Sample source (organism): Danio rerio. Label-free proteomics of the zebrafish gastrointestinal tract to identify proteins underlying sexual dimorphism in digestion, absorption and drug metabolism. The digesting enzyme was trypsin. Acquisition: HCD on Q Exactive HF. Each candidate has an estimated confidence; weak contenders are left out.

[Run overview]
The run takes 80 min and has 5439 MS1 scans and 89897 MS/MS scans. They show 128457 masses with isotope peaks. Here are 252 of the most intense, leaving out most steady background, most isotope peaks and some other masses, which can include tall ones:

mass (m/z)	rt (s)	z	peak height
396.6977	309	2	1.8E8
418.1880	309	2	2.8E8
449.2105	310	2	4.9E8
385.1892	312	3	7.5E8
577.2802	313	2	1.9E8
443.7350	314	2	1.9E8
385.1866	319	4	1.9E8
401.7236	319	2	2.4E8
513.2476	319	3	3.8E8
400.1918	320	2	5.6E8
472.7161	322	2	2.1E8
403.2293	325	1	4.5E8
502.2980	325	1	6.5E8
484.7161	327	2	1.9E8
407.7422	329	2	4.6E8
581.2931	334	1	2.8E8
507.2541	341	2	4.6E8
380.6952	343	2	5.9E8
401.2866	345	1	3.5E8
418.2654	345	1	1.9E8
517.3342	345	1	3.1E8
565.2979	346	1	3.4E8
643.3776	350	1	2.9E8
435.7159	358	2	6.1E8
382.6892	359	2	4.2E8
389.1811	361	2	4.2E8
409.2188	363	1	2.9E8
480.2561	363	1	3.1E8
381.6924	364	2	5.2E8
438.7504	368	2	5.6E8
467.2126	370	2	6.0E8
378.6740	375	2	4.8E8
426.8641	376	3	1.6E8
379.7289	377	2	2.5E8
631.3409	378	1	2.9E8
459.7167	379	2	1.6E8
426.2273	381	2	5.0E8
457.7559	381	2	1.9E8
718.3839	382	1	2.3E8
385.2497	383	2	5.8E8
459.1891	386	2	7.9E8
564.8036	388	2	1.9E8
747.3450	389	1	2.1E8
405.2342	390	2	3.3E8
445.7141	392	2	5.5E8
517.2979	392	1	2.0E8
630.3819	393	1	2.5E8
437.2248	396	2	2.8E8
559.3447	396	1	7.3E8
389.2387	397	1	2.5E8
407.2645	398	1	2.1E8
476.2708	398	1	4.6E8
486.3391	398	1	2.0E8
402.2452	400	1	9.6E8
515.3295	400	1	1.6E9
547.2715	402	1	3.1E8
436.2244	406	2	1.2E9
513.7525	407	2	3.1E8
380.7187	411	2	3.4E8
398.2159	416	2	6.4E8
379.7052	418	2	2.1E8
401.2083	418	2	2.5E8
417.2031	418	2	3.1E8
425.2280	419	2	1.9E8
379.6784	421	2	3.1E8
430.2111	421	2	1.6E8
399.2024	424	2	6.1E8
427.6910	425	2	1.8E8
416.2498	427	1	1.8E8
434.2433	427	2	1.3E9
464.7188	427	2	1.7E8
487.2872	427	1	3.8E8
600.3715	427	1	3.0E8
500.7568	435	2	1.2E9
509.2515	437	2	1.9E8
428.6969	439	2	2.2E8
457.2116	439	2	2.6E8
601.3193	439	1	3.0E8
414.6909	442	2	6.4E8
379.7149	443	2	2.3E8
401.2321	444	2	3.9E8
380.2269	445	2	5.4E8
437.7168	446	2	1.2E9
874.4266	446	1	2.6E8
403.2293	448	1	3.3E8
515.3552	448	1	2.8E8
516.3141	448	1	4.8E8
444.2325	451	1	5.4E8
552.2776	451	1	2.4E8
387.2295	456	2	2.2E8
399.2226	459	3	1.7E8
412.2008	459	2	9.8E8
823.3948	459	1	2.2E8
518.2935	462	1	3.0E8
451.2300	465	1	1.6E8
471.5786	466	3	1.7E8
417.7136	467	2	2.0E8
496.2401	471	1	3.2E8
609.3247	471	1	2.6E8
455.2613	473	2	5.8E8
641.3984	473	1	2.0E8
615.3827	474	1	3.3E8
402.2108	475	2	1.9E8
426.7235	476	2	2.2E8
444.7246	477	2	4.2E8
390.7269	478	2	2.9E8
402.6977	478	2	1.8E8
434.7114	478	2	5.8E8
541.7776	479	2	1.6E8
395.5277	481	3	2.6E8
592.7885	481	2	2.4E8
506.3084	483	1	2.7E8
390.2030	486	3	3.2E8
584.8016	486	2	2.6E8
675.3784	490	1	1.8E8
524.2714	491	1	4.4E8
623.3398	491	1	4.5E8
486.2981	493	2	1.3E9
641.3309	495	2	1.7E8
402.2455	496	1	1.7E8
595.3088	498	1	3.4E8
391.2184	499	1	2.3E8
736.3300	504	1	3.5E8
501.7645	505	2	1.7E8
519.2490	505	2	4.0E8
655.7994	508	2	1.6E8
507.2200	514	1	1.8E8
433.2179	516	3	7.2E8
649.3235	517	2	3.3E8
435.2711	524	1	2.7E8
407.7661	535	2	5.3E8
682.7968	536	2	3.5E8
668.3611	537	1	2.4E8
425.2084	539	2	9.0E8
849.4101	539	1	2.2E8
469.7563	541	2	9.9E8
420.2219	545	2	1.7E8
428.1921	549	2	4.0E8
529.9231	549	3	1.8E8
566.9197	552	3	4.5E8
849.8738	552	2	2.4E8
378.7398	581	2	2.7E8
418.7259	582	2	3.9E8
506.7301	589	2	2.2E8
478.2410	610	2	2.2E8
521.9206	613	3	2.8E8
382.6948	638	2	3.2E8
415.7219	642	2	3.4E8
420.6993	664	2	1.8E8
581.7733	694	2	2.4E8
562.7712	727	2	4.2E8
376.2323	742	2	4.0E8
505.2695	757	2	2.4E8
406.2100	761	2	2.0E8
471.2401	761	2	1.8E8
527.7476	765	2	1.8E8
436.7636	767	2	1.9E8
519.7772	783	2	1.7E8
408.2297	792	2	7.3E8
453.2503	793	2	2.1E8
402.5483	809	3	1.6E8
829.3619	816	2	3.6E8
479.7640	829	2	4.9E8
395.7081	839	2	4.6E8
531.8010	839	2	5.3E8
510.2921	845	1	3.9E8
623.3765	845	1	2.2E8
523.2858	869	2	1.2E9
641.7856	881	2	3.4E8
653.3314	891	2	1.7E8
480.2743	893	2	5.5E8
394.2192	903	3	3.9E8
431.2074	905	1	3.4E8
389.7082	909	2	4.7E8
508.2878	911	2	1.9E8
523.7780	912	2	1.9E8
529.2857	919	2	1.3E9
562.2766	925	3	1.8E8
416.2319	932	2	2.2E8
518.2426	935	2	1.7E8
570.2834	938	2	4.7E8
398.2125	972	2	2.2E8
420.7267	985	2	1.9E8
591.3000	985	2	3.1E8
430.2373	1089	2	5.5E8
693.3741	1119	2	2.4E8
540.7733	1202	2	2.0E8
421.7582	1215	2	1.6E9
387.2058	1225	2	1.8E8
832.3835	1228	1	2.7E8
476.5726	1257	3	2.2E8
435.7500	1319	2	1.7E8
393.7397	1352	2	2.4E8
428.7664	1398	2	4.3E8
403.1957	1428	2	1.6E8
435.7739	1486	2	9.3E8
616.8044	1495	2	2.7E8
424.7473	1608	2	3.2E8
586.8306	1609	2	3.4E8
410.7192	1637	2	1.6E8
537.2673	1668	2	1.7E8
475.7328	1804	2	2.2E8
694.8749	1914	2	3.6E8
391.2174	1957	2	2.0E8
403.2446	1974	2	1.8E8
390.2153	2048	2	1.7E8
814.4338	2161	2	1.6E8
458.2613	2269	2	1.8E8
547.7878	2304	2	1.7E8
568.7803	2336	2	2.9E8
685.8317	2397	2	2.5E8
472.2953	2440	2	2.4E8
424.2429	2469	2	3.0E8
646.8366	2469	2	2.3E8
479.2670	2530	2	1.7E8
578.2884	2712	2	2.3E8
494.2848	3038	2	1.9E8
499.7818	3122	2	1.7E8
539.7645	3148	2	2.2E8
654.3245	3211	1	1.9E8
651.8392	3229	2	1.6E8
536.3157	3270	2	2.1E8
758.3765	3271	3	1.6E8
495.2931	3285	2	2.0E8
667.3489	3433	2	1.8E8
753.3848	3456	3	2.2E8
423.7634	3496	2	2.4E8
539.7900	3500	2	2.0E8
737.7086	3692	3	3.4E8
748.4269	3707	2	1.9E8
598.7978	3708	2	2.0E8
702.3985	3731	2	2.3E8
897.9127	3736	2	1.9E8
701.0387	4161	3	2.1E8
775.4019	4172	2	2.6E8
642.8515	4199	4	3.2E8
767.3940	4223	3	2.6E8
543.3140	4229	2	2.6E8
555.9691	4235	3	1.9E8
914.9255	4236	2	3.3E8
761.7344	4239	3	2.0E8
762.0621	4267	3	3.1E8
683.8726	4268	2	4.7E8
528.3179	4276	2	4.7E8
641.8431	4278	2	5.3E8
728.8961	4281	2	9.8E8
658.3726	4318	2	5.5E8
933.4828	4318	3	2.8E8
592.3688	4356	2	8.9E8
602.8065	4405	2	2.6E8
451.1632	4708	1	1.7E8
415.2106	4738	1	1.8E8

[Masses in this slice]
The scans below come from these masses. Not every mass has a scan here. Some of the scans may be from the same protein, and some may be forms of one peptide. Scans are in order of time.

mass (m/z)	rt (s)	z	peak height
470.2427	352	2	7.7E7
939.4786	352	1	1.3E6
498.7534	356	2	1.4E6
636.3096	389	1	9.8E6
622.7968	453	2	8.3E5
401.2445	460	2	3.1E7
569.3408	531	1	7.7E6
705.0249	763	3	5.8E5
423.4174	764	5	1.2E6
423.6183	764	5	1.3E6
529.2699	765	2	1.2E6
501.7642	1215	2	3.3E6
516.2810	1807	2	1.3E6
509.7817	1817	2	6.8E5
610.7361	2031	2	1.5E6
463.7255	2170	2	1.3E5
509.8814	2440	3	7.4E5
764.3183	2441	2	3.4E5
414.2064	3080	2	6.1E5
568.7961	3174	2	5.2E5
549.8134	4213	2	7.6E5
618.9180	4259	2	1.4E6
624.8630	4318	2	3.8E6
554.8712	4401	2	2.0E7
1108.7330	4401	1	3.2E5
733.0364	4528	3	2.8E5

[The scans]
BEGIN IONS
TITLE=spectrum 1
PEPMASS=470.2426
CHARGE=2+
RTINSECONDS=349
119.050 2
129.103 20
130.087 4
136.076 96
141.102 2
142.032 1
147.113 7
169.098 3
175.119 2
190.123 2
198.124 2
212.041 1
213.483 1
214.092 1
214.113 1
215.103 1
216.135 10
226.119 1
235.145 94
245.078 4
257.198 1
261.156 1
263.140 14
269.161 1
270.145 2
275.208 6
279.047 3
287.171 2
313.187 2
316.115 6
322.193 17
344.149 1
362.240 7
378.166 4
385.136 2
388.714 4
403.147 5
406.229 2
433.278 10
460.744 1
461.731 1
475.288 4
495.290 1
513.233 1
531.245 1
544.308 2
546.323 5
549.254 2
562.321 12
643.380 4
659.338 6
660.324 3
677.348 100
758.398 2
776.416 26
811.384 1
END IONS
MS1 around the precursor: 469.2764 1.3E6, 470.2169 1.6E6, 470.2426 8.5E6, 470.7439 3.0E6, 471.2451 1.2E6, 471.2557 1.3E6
Best hit: YVDEASKK, probability 99%
Assigned peaks: y1-H2O = 129.103, y1-NH3 = 130.087, imm(Y) = 136.076, y1 = 147.113, internal-SK-H2O = 198.124, internal-VD = 215.103, internal-SK = 216.135, a2 = 235.145, internal-DE = 245.078, y2-H2O = 257.198, b2 = 263.140, internal-ASK-H2O = 269.161, y2 = 275.208, internal-ASK = 287.171, internal-DEA = 316.115, internal-VDE = 344.149, y3 = 362.240, b3 = 378.166, y7++ = 388.714, internal-DEAS = 403.147, y4 = 433.278, prec-NH3++ = 461.731, y5-H2O = 544.308, y5 = 562.321, y6-H2O = 659.338, y6-NH3 = 660.324, y6 = 677.348, y7 = 776.416

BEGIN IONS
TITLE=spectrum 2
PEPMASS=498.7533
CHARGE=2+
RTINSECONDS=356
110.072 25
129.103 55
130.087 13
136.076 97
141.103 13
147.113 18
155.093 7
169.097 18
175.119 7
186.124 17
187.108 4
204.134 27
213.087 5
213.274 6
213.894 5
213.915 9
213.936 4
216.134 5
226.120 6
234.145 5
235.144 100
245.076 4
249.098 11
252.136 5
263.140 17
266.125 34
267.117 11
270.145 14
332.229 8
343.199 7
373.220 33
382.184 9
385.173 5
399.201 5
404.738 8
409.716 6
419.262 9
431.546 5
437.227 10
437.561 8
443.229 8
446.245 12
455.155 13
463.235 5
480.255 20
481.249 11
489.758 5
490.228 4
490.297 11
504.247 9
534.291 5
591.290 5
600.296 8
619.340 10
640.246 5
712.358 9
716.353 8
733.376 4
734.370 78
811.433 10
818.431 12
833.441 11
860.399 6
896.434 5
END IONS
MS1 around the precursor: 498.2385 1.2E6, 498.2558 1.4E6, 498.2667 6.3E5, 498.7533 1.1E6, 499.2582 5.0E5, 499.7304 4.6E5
Against scan 1, this peptide measures about 57.02 Da heavier. Recurring here: scan 1's b2 and y1. Moved by the same mass: that scan's y2 to 332.229, y3 to 419.262, y4 to 490.297, y5 to 619.340, y6 to 734.370.
Best hit: YVDEASK(+57.02)K, probability 70%; or anything else, probability 30%
Assigned peaks: y1-H2O = 129.103, y1-NH3 = 130.087, imm(Y) = 136.076, y1 = 147.113, a2 = 235.144, internal-DE = 245.076, b2 = 263.140, y2 = 332.229, y3 = 419.262, y4 = 490.297, y5 = 619.340, y6-H2O = 716.353, y6 = 734.370, y7 = 833.441

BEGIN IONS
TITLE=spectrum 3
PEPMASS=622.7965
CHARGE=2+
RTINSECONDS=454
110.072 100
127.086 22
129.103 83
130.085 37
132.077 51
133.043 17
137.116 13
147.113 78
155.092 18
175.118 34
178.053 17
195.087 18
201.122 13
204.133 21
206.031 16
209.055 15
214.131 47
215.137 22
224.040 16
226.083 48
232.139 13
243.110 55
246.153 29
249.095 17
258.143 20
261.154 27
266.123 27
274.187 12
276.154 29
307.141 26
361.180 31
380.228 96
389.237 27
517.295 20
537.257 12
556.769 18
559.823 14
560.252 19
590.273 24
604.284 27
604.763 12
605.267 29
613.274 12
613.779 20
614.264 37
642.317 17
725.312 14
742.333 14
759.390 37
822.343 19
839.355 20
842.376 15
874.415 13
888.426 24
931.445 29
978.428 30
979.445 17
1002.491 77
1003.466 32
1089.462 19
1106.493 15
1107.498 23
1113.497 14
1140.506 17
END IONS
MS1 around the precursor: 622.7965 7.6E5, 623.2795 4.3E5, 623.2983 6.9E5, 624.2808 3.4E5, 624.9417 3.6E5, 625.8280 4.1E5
Best hit: NQNENQQLEK, probability 99%
Assigned peaks: y1-H2O = 129.103, y1-NH3 = 130.085, y1 = 147.113, b2-NH3 = 226.083, b2 = 243.110, y2-H2O = 258.143, y2 = 276.154, y3 = 389.237, y4 = 517.295, y9-H2O++ = 556.769, y6 = 759.390, y7 = 888.426, y8 = 1002.491, y9-NH3 = 1113.497

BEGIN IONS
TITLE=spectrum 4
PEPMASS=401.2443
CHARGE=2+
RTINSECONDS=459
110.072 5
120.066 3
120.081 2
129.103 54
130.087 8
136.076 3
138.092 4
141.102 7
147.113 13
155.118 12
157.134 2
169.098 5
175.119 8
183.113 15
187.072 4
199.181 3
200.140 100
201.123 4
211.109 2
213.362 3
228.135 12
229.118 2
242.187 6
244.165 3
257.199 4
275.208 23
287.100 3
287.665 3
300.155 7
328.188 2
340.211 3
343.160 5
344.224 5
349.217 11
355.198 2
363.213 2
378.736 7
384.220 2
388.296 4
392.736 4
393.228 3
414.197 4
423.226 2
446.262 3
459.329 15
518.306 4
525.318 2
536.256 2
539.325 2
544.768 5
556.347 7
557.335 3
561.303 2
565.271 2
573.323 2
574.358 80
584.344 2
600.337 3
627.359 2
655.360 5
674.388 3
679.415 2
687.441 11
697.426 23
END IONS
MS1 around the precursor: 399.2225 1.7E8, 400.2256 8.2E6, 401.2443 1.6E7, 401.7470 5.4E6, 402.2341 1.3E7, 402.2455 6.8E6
Best hit: NIDAIKK, probability 99%
Assigned peaks: y1-H2O = 129.103, y1-NH3 = 130.087, y1 = 147.113, internal-DA = 187.072, a2 = 200.140, internal-ID-CO = 201.123, b2-NH3 = 211.109, b2 = 228.135, internal-ID = 229.118, internal-IK = 242.187, y2-H2O = 257.199, y2 = 275.208, internal-IDA = 300.155, b3 = 343.160, y6++ = 344.224, y3 = 388.296, prec-NH3++ = 392.736, b4 = 414.197, y4 = 459.329, y5-H2O = 556.347, y5-NH3 = 557.335, y5 = 574.358, y6 = 687.441

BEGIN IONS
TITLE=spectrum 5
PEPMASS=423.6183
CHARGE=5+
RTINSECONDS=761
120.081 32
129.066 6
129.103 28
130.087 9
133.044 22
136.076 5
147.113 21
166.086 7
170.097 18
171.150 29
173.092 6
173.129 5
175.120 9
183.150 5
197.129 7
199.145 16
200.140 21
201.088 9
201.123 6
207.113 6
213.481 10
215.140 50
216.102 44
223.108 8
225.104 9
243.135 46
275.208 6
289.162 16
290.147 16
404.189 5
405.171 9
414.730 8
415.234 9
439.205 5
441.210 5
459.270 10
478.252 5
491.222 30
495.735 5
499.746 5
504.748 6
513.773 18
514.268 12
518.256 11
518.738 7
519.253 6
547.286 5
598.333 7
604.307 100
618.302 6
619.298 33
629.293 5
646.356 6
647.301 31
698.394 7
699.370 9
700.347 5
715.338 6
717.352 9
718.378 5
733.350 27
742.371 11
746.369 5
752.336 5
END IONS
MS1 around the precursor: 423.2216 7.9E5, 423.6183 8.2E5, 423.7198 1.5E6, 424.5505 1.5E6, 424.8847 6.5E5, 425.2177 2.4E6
Best hit: QHTPPGVC(+57.02)PLAGNSVHADKK as its M+1 isotope, probability 80%; or anything else, probability 20%
Assigned peaks: y1-H2O = 129.103, y1-NH3 = 130.087, imm(C(cam)) = 133.044, y1 = 147.113, y2 = 275.208, b8++ = 439.205, y9++ = 478.252, y10++ = 513.773, y5 = 598.333, b6 = 618.302, b7-NH3 = 700.347

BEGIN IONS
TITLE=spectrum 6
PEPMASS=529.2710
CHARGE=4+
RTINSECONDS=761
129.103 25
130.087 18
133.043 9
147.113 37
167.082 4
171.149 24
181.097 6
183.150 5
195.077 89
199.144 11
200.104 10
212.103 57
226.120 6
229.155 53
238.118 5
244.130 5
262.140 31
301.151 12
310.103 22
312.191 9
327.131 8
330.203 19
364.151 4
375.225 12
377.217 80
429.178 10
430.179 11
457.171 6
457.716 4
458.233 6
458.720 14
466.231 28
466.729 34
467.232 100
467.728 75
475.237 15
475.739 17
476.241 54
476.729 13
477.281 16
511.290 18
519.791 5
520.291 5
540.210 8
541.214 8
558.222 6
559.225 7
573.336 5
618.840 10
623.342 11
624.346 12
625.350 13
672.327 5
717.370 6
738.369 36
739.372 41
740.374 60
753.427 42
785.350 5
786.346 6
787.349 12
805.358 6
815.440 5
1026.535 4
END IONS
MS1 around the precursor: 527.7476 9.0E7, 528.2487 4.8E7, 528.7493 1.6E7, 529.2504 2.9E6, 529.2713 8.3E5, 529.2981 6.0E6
Best hit: QHTPPGVC(+57.02)PLAGNSVHADKK as its M+1 isotope, probability 45%; or anything else, probability 55%
Assigned peaks: y1-H2O = 129.103, y1-NH3 = 130.087, imm(C(cam)) = 133.043, y1 = 147.113, y12++ = 618.840, b7 = 717.370, y10 = 1026.535

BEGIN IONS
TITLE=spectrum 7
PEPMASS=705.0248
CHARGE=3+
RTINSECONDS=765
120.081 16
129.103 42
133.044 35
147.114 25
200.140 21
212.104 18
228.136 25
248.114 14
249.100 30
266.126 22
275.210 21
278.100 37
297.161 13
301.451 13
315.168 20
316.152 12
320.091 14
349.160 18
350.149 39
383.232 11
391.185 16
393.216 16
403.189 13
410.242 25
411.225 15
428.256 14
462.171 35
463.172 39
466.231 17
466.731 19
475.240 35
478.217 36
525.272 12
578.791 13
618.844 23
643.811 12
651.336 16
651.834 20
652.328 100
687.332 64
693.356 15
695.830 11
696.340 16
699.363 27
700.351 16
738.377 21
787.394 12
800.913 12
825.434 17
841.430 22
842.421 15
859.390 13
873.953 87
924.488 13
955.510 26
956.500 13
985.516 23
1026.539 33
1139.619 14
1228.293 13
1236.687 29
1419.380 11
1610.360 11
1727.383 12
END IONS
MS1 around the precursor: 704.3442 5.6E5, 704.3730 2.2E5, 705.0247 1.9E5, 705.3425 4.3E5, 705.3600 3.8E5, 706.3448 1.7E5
Best hit: QHTPPGVC(+57.02)PLAGNSVHADKK, probability 90%
Assigned peaks: y1-H2O = 129.103, imm(C(cam)) = 133.044, y1 = 147.114, b2-H2O = 248.114, b2-NH3 = 249.100, b2 = 266.126, y2 = 275.210, internal-ADK = 315.168, b3-H2O = 349.160, b3-NH3 = 350.149, y12++ = 618.844, prec-NH3+++ = 699.363, b7-NH3 = 700.351, y16++ = 825.434, b8-H2O = 859.390, y17++ = 873.953, y18++ = 924.488, y9 = 955.510, y10 = 1026.539, y11 = 1139.619, y12 = 1236.687

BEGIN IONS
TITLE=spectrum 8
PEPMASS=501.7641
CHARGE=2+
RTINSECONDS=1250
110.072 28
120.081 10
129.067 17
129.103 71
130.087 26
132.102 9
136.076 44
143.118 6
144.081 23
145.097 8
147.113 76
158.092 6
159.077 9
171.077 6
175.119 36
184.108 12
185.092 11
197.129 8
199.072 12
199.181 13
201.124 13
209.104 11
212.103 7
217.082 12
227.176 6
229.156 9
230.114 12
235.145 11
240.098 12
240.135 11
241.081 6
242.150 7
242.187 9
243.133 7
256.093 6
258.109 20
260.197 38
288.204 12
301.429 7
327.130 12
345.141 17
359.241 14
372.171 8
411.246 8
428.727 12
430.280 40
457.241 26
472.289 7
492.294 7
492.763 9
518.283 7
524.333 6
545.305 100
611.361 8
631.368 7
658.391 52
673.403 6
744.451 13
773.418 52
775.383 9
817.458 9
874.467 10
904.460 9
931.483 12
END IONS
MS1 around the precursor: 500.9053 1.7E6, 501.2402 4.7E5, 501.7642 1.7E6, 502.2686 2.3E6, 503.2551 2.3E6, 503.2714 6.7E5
Best hit: AGTDIDAAIR, probability 99%
Assigned peaks: b2 = 129.067, y1-NH3 = 158.092, internal-GT = 159.077, y1 = 175.119, internal-TD-H2O = 199.072, b3-H2O = 212.103, internal-TD = 217.082, b3 = 230.114, internal-DAA = 258.109, y2 = 288.204, b4-H2O = 327.130, b4 = 345.141, y3 = 359.241, y8-H2O++ = 428.727, y4 = 430.280, y9-H2O++ = 457.241, prec-H2O++ = 492.763, y5 = 545.305, y6 = 658.391, y7 = 773.418, y8 = 874.467, y9 = 931.483

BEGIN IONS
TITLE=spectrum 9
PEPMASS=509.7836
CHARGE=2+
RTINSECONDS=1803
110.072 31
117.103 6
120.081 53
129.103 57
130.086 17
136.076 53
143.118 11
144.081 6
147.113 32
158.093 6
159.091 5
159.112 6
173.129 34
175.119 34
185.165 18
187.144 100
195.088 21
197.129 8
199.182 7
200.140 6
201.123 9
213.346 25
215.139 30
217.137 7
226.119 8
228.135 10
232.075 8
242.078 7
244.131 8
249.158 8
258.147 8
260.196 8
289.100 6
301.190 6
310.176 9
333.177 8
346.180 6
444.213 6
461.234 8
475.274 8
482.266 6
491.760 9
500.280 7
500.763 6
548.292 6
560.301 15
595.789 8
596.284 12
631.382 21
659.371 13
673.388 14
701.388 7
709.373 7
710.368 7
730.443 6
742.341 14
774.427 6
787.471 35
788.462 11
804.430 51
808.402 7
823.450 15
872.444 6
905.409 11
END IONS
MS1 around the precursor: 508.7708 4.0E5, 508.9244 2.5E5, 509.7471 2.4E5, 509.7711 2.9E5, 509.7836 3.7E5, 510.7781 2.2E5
Best hit: TLMLVQADK, probability 99%
Assigned peaks: y1-H2O = 129.103, y1-NH3 = 130.086, y1 = 147.113, a2 = 187.144, b2-H2O = 197.129, b2 = 215.139, y2-H2O = 244.131, y3 = 333.177, b3 = 346.180, y4-NH3 = 444.213, y4 = 461.234, y5 = 560.301, y6 = 673.388, y7 = 804.430

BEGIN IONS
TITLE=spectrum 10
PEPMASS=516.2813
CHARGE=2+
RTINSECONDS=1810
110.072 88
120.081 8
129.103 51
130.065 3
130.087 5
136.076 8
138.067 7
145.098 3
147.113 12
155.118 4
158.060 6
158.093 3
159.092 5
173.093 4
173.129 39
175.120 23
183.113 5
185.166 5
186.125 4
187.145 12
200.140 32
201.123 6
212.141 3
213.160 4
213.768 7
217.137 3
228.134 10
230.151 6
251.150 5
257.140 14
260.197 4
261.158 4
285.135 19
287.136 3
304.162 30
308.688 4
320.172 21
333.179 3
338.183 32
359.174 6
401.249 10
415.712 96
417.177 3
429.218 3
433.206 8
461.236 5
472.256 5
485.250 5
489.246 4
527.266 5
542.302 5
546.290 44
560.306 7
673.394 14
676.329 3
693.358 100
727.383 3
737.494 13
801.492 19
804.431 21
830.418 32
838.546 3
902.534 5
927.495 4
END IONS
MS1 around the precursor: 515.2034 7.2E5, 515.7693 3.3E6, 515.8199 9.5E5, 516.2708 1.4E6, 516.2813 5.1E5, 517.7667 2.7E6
Best hit: NLMLVQADK, probability 90%
Assigned peaks: y1-H2O = 129.103, y1-NH3 = 130.087, y1 = 147.113, a2 = 200.140, b2 = 228.134, y3 = 333.179, b3 = 359.174, y4 = 461.236, b4 = 472.256, y5 = 560.306, y6 = 673.394, y7 = 804.431
Apparently also in the isolation window: SLHFLEER, charge 2, m/z 515.77; its peaks: y1 = 175.120, b2 = 201.123, y2 = 304.162, b3 = 338.183, y3 = 433.206, b4 = 485.250, y4 = 546.290, y5 = 693.358, b6 = 727.383, y6 = 830.418

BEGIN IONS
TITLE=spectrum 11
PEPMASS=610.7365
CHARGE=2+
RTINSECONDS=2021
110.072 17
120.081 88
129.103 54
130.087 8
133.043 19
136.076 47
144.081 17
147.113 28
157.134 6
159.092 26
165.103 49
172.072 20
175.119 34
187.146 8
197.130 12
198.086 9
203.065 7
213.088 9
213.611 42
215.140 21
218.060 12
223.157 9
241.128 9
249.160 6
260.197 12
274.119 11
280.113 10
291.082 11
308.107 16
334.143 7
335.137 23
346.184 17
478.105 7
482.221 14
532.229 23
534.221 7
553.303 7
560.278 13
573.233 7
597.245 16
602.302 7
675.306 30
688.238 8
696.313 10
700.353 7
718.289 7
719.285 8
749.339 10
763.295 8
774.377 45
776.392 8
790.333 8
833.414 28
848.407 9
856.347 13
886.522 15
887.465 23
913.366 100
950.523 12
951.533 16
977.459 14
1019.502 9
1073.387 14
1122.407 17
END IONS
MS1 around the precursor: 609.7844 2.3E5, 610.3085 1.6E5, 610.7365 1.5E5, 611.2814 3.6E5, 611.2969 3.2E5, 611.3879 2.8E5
Best hit: FC(+57.02)GC(+57.02)VDC(+57.02)FR, probability 99%
Assigned peaks: imm(F) = 120.081, imm(C(cam)) = 133.043, y1 = 175.119, a2 = 280.113, b2 = 308.107, y3 = 482.221, y4 = 597.245, y5 = 696.313, y6 = 856.347, y7 = 913.366, y8 = 1073.387

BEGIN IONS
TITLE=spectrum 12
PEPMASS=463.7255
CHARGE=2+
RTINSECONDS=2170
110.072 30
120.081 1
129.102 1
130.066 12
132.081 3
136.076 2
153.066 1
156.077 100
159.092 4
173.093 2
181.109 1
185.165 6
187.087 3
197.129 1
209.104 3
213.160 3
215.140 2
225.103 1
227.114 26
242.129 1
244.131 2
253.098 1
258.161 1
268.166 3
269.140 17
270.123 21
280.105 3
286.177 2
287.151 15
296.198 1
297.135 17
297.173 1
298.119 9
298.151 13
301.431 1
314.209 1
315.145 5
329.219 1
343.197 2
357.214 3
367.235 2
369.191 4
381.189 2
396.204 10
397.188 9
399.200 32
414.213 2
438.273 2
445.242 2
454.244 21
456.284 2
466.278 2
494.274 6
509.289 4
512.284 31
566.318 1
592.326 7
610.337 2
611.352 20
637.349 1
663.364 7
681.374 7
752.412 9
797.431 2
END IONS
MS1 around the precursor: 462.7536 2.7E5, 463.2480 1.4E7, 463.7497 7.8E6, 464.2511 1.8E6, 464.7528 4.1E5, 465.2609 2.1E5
Best hit: no reliable match

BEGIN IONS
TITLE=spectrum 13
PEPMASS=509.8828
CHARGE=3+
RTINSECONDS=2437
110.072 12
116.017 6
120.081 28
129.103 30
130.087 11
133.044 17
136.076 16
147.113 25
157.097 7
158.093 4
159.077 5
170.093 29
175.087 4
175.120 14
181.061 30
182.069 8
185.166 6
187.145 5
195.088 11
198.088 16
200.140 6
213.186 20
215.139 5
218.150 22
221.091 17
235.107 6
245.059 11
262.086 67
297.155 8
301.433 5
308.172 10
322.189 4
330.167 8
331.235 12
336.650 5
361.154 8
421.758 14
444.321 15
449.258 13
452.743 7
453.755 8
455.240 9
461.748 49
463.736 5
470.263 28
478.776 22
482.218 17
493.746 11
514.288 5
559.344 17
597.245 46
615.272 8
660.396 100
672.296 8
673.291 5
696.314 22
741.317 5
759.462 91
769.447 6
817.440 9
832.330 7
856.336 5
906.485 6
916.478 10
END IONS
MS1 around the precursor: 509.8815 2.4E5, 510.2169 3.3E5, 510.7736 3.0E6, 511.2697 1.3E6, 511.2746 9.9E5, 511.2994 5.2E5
Relative to scan 11, the neutral mass is about 307.17 Da heavier. The peaks in common include scan 11's y1, y3, y4 and y5. Moved by the same mass: scan 11's b2 to 615.272 (b5 here).
Best hit: GHIFC(+57.02)GC(+57.02)VDC(+57.02)FR, probability 99%
Assigned peaks: imm(H) = 110.072, imm(F) = 120.081, imm(C(cam)) = 133.044, y1-NH3 = 158.093, y1 = 175.120, b2 = 195.088, b3 = 308.172, y2 = 322.189, b6++ = 336.650, b4 = 455.240, y3 = 482.218, y4 = 597.245, b5 = 615.272, b6 = 672.296, y5 = 696.314, b7 = 832.330
Apparently also in the isolation window: NM(+15.99)VTDLLAK, charge 2, m/z 510.77; its peaks: y1 = 147.113, y2 = 218.150, b2 = 262.086, y3 = 331.235, b3 = 361.154, y4 = 444.321, y5 = 559.344, y6 = 660.396, y7 = 759.462

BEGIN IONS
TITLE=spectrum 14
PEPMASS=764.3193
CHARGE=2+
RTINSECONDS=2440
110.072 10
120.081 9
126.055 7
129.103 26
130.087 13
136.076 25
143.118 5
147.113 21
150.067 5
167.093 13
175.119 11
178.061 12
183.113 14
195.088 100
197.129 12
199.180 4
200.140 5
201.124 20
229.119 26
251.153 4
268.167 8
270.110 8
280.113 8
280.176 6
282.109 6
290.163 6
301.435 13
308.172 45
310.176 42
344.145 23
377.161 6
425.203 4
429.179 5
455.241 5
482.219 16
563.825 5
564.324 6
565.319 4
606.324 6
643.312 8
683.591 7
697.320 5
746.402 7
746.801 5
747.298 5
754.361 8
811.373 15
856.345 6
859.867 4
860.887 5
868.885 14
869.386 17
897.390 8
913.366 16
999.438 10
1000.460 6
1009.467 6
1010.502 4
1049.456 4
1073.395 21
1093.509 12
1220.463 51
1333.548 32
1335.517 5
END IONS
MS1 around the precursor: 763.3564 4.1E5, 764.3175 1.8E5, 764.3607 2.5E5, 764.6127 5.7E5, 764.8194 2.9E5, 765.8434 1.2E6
Same neutral mass as scan 13, at another charge and at about the same time. Recurring here: scan 13's b2, b3, b4, y1 and y3.
Best hit: GHIFC(+57.02)GC(+57.02)VDC(+57.02)FR, probability 99%
Assigned peaks: imm(H) = 110.072, imm(F) = 120.081, a2 = 167.093, y1 = 175.119, b2 = 195.088, internal-HI = 251.153, a3 = 280.176, b3-H2O = 290.163, b3 = 308.172, b4 = 455.241, y3 = 482.219, y6 = 856.345, y7 = 913.366, y8 = 1073.395, y9 = 1220.463, y10 = 1333.548, b11-H2O = 1335.517

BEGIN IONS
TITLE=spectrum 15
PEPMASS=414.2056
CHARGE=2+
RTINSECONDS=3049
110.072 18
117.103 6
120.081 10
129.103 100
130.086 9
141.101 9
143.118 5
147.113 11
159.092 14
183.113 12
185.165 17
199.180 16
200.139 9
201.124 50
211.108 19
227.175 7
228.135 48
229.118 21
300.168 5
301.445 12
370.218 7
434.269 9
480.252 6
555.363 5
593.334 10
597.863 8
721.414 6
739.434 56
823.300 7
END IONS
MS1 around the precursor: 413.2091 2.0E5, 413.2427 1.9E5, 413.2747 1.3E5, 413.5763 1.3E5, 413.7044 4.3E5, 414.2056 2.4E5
Best hit: unassigned

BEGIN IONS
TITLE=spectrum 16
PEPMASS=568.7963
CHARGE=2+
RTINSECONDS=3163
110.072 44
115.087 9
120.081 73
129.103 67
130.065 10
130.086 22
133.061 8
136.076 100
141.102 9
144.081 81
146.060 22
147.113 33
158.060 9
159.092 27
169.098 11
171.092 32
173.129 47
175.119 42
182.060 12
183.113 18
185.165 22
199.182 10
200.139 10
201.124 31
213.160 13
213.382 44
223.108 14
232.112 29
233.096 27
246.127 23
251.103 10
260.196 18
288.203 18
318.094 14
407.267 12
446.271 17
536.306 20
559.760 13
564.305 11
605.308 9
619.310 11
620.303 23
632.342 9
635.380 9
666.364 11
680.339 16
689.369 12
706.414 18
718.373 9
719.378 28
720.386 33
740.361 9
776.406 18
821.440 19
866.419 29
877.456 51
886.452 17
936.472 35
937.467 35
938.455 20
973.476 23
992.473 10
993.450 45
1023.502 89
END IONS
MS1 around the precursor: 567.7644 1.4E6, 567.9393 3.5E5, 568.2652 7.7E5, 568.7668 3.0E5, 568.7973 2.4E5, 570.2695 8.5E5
Best hit: ISDDAVEFLK, probability 99%
Assigned peaks: imm(F) = 120.081, y1-H2O = 129.103, y1-NH3 = 130.086, y1 = 147.113, a2 = 173.129, b2-H2O = 183.113, b2 = 201.124, y2 = 260.196, internal-SDD = 318.094, y3 = 407.267, y4 = 536.306, y5 = 635.380, y6 = 706.414, y7 = 821.440, y8 = 936.472, y8 iso1 = 937.467, y9 = 1023.502

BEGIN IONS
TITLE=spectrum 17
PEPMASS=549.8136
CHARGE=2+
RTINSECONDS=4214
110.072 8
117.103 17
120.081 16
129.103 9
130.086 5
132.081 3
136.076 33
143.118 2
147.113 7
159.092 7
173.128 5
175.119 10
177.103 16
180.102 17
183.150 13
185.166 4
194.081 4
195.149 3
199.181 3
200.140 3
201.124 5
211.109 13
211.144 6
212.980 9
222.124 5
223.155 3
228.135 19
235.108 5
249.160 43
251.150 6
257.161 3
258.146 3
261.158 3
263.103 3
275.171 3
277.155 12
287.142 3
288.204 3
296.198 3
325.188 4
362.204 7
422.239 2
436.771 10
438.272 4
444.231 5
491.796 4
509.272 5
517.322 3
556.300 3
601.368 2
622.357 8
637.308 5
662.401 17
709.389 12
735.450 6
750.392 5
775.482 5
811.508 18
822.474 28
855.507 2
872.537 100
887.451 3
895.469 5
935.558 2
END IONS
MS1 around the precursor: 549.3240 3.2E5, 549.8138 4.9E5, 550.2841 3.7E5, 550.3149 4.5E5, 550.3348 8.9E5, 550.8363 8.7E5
Best hit: YILSLFSQK, probability 99%
Assigned peaks: imm(F) = 120.081, y1-H2O = 129.103, y1-NH3 = 130.086, imm(Y) = 136.076, y1 = 147.113, a2 = 249.160, y2-H2O = 257.161, y2-NH3 = 258.146, y2 = 275.171, b2 = 277.155, y3 = 362.204, y4 = 509.272, y5 = 622.357, y6 = 709.389, y7 = 822.474, y8 = 935.558

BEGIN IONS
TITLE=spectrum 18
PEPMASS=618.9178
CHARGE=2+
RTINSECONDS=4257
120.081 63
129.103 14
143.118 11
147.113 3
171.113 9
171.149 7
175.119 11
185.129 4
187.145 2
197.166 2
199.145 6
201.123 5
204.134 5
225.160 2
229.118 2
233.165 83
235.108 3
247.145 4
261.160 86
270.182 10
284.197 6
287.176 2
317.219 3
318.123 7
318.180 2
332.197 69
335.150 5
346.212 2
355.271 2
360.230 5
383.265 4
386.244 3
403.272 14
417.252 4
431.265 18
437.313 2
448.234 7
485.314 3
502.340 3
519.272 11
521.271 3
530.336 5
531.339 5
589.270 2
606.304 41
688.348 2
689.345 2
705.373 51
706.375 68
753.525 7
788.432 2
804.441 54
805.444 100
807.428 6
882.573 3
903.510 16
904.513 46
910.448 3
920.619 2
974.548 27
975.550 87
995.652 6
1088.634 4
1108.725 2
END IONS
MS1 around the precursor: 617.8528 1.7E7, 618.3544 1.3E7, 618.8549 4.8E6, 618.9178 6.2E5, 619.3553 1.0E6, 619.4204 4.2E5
Best hit: KLLEPLLLLGK, probability 75%; or anything else, probability 25%
Assigned peaks: y1-H2O = 129.103, y1 = 147.113, y2 = 204.134, b2-NH3 = 225.160, y3 = 317.219, b3 = 355.271, y7 = 753.525, y8 = 882.573, b8 = 920.619, y9 = 995.652

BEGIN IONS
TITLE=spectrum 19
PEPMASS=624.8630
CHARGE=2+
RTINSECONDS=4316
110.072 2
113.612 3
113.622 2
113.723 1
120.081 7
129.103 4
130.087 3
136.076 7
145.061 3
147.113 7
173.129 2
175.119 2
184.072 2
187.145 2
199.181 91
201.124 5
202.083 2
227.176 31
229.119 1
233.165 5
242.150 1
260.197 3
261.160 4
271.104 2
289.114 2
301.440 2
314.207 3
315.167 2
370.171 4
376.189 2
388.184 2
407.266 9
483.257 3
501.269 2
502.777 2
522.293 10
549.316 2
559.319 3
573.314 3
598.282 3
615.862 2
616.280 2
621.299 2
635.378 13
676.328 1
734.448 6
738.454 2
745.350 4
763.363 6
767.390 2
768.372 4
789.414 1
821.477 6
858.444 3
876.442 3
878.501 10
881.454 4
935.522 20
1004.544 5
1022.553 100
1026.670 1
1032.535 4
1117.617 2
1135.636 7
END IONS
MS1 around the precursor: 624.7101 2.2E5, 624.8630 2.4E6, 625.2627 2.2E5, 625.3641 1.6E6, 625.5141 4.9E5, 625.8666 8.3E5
Best hit: LLSGGSVLDFIK, probability 99%
Assigned peaks: imm(F) = 120.081, y1-H2O = 129.103, y1-NH3 = 130.087, internal-SG = 145.061, y1 = 147.113, internal-LS-CO = 173.129, internal-SGG-H2O = 184.072, a2 = 199.181, internal-LS = 201.124, internal-SGG = 202.083, b2 = 227.176, internal-LD = 229.119, internal-FI-CO = 233.165, y2 = 260.197, internal-FI = 261.160, internal-SGGS = 289.114, b3 = 314.207, internal-LSGG = 315.167, internal-LDF = 376.189, y3 = 407.266, y10-H2O++ = 502.777, y4 = 522.293, y11-H2O++ = 559.319, prec-H2O++ = 615.862, y5 = 635.378, y6 = 734.448, y7 = 821.477, y8 = 878.501, y9 = 935.522, y10-H2O = 1004.544, y10 = 1022.553, y11 = 1135.636

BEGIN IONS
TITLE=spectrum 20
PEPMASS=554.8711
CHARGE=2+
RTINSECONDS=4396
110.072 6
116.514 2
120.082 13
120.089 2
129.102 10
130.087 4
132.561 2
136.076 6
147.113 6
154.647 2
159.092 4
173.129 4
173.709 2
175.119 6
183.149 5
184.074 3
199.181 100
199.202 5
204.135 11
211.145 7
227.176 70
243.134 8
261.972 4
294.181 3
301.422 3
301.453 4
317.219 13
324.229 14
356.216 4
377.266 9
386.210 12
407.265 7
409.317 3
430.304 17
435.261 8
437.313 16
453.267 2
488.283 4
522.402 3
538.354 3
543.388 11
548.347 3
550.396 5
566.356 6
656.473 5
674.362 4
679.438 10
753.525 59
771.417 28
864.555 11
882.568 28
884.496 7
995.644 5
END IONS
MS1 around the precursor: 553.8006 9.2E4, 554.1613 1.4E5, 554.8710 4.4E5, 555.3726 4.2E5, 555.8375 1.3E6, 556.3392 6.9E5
Best hit: LLEPLLLLGK, probability 99%
Assigned peaks: y1-H2O = 129.102, y1-NH3 = 130.087, y1 = 147.113, internal-PL-CO = 183.149, a2 = 199.181, y2 = 204.135, internal-PL = 211.145, b2 = 227.176, internal-LE = 243.134, y3 = 317.219, internal-PLL = 324.229, b3 = 356.216, y7++ = 377.266, y4 = 430.304, b4-H2O = 435.261, internal-PLLL = 437.313, b4 = 453.267, y5 = 543.388, b5-H2O = 548.347, internal-PLLLL = 550.396, b5 = 566.356, y6 = 656.473, b6 = 679.438, y7 = 753.525, y8-H2O = 864.555, y8 = 882.568, y9 = 995.644

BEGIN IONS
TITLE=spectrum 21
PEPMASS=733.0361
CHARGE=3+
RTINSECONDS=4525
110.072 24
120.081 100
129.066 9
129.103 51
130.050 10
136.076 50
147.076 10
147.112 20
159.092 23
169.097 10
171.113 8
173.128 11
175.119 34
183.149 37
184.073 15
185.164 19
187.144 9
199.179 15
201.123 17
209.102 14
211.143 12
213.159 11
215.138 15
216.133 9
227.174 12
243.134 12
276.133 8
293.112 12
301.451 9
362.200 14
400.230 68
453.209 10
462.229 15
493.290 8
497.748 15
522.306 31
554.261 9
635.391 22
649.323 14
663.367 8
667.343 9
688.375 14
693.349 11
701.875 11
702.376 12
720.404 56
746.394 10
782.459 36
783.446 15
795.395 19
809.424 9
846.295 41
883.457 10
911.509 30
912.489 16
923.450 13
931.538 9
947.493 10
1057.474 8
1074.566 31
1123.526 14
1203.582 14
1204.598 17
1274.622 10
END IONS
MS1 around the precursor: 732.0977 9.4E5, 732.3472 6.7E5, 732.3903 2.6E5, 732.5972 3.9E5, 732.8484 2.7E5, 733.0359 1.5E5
Best hit: DSHITLQQAEYEFLSFIR, probability 99%
Assigned peaks: imm(H) = 110.072, imm(F) = 120.081, imm(Y) = 136.076, internal-LS-CO = 173.128, y1 = 175.119, internal-IT-CO = 187.144, internal-LS = 201.123, internal-IT = 215.138, internal-EY = 293.112, b4 = 453.209, b8++ = 462.229, b9++ = 497.748, y4 = 522.306, b5 = 554.261, y5 = 635.391, b6-H2O = 649.323, b6 = 667.343, y11-NH3++ = 693.349, y6 = 782.459, b7 = 795.395, y7 = 911.509, b8 = 923.450, y8 = 1074.566, b10 = 1123.526, y9 = 1203.582, y10 = 1274.622

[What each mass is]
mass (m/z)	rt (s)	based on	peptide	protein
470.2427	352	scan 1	YVDEASKK	rps16
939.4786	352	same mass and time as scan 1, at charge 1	YVDEASKK	rps16
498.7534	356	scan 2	YVDEASK(+57.02)K (uncertain)	rps16, if the peptide is right
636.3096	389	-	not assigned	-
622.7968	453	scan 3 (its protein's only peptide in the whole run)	NQNENQQLEK	si:ch211-63p21.3 (rests on one peptide)
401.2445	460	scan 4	NIDAIKK	a variant or close relative of si:dkey-58f10.12
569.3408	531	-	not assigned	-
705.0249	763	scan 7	QHTPPGVC(+57.02)PLAGNSVHADKK	smfn
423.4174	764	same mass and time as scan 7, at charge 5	QHTPPGVC(+57.02)PLAGNSVHADKK	smfn
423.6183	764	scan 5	QHTPPGVC(+57.02)PLAGNSVHADKK as its M+1 isotope (uncertain)	smfn, if the peptide is right
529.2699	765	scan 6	QHTPPGVC(+57.02)PLAGNSVHADKK as its M+1 isotope (only a guess)	smfn, if the peptide is right
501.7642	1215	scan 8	AGTDIDAAIR	si:dkey-58f10.12
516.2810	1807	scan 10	NLMLVQADK	si:dkey-58f10.12
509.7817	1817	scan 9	TLMLVQADK	a variant or close relative of si:dkey-58f10.12
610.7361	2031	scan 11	FC(+57.02)GC(+57.02)VDC(+57.02)FR	si:dkey-58f10.12
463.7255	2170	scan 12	not assigned	-
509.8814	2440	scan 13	GHIFC(+57.02)GC(+57.02)VDC(+57.02)FR	si:dkey-58f10.12
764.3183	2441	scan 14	GHIFC(+57.02)GC(+57.02)VDC(+57.02)FR	si:dkey-58f10.12
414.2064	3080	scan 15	not assigned	-
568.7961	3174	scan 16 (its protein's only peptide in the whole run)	ISDDAVEFLK	si:dkey-163m14.2 (rests on one peptide)
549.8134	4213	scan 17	YILSLFSQK	Uncharacterized protein isoform X1 (A0A8M1QHQ9)
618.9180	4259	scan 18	KLLEPLLLLGK (uncertain)	rps16, if the peptide is right
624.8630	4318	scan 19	LLSGGSVLDFIK	oxsr1a
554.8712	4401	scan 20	LLEPLLLLGK	rps16
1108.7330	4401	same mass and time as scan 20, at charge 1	LLEPLLLLGK	rps16
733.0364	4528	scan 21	DSHITLQQAEYEFLSFIR	smfn

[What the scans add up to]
- Scans 1 and 20: 2 peptides of Small ribosomal subunit protein uS9 (rps16, Q1LWH1). These scans cover residues 51-60 and 99-106 of its 146 residues. Scans 2 and 18 may belong here too.
- Scans 4, 8, 9, 10, 11, 13 and 14: 6 peptides of Uncharacterized protein LOC100332352 (si:dkey-58f10.12, A0A8M9QES2) or of its close relatives.
- Scans 7 and 21: 2 peptides of Oligoribonuclease, mitochondrial (smfn, F1QNX9). These scans cover residues 138-175 of its 259 residues. Scans 5 and 6 may belong here too.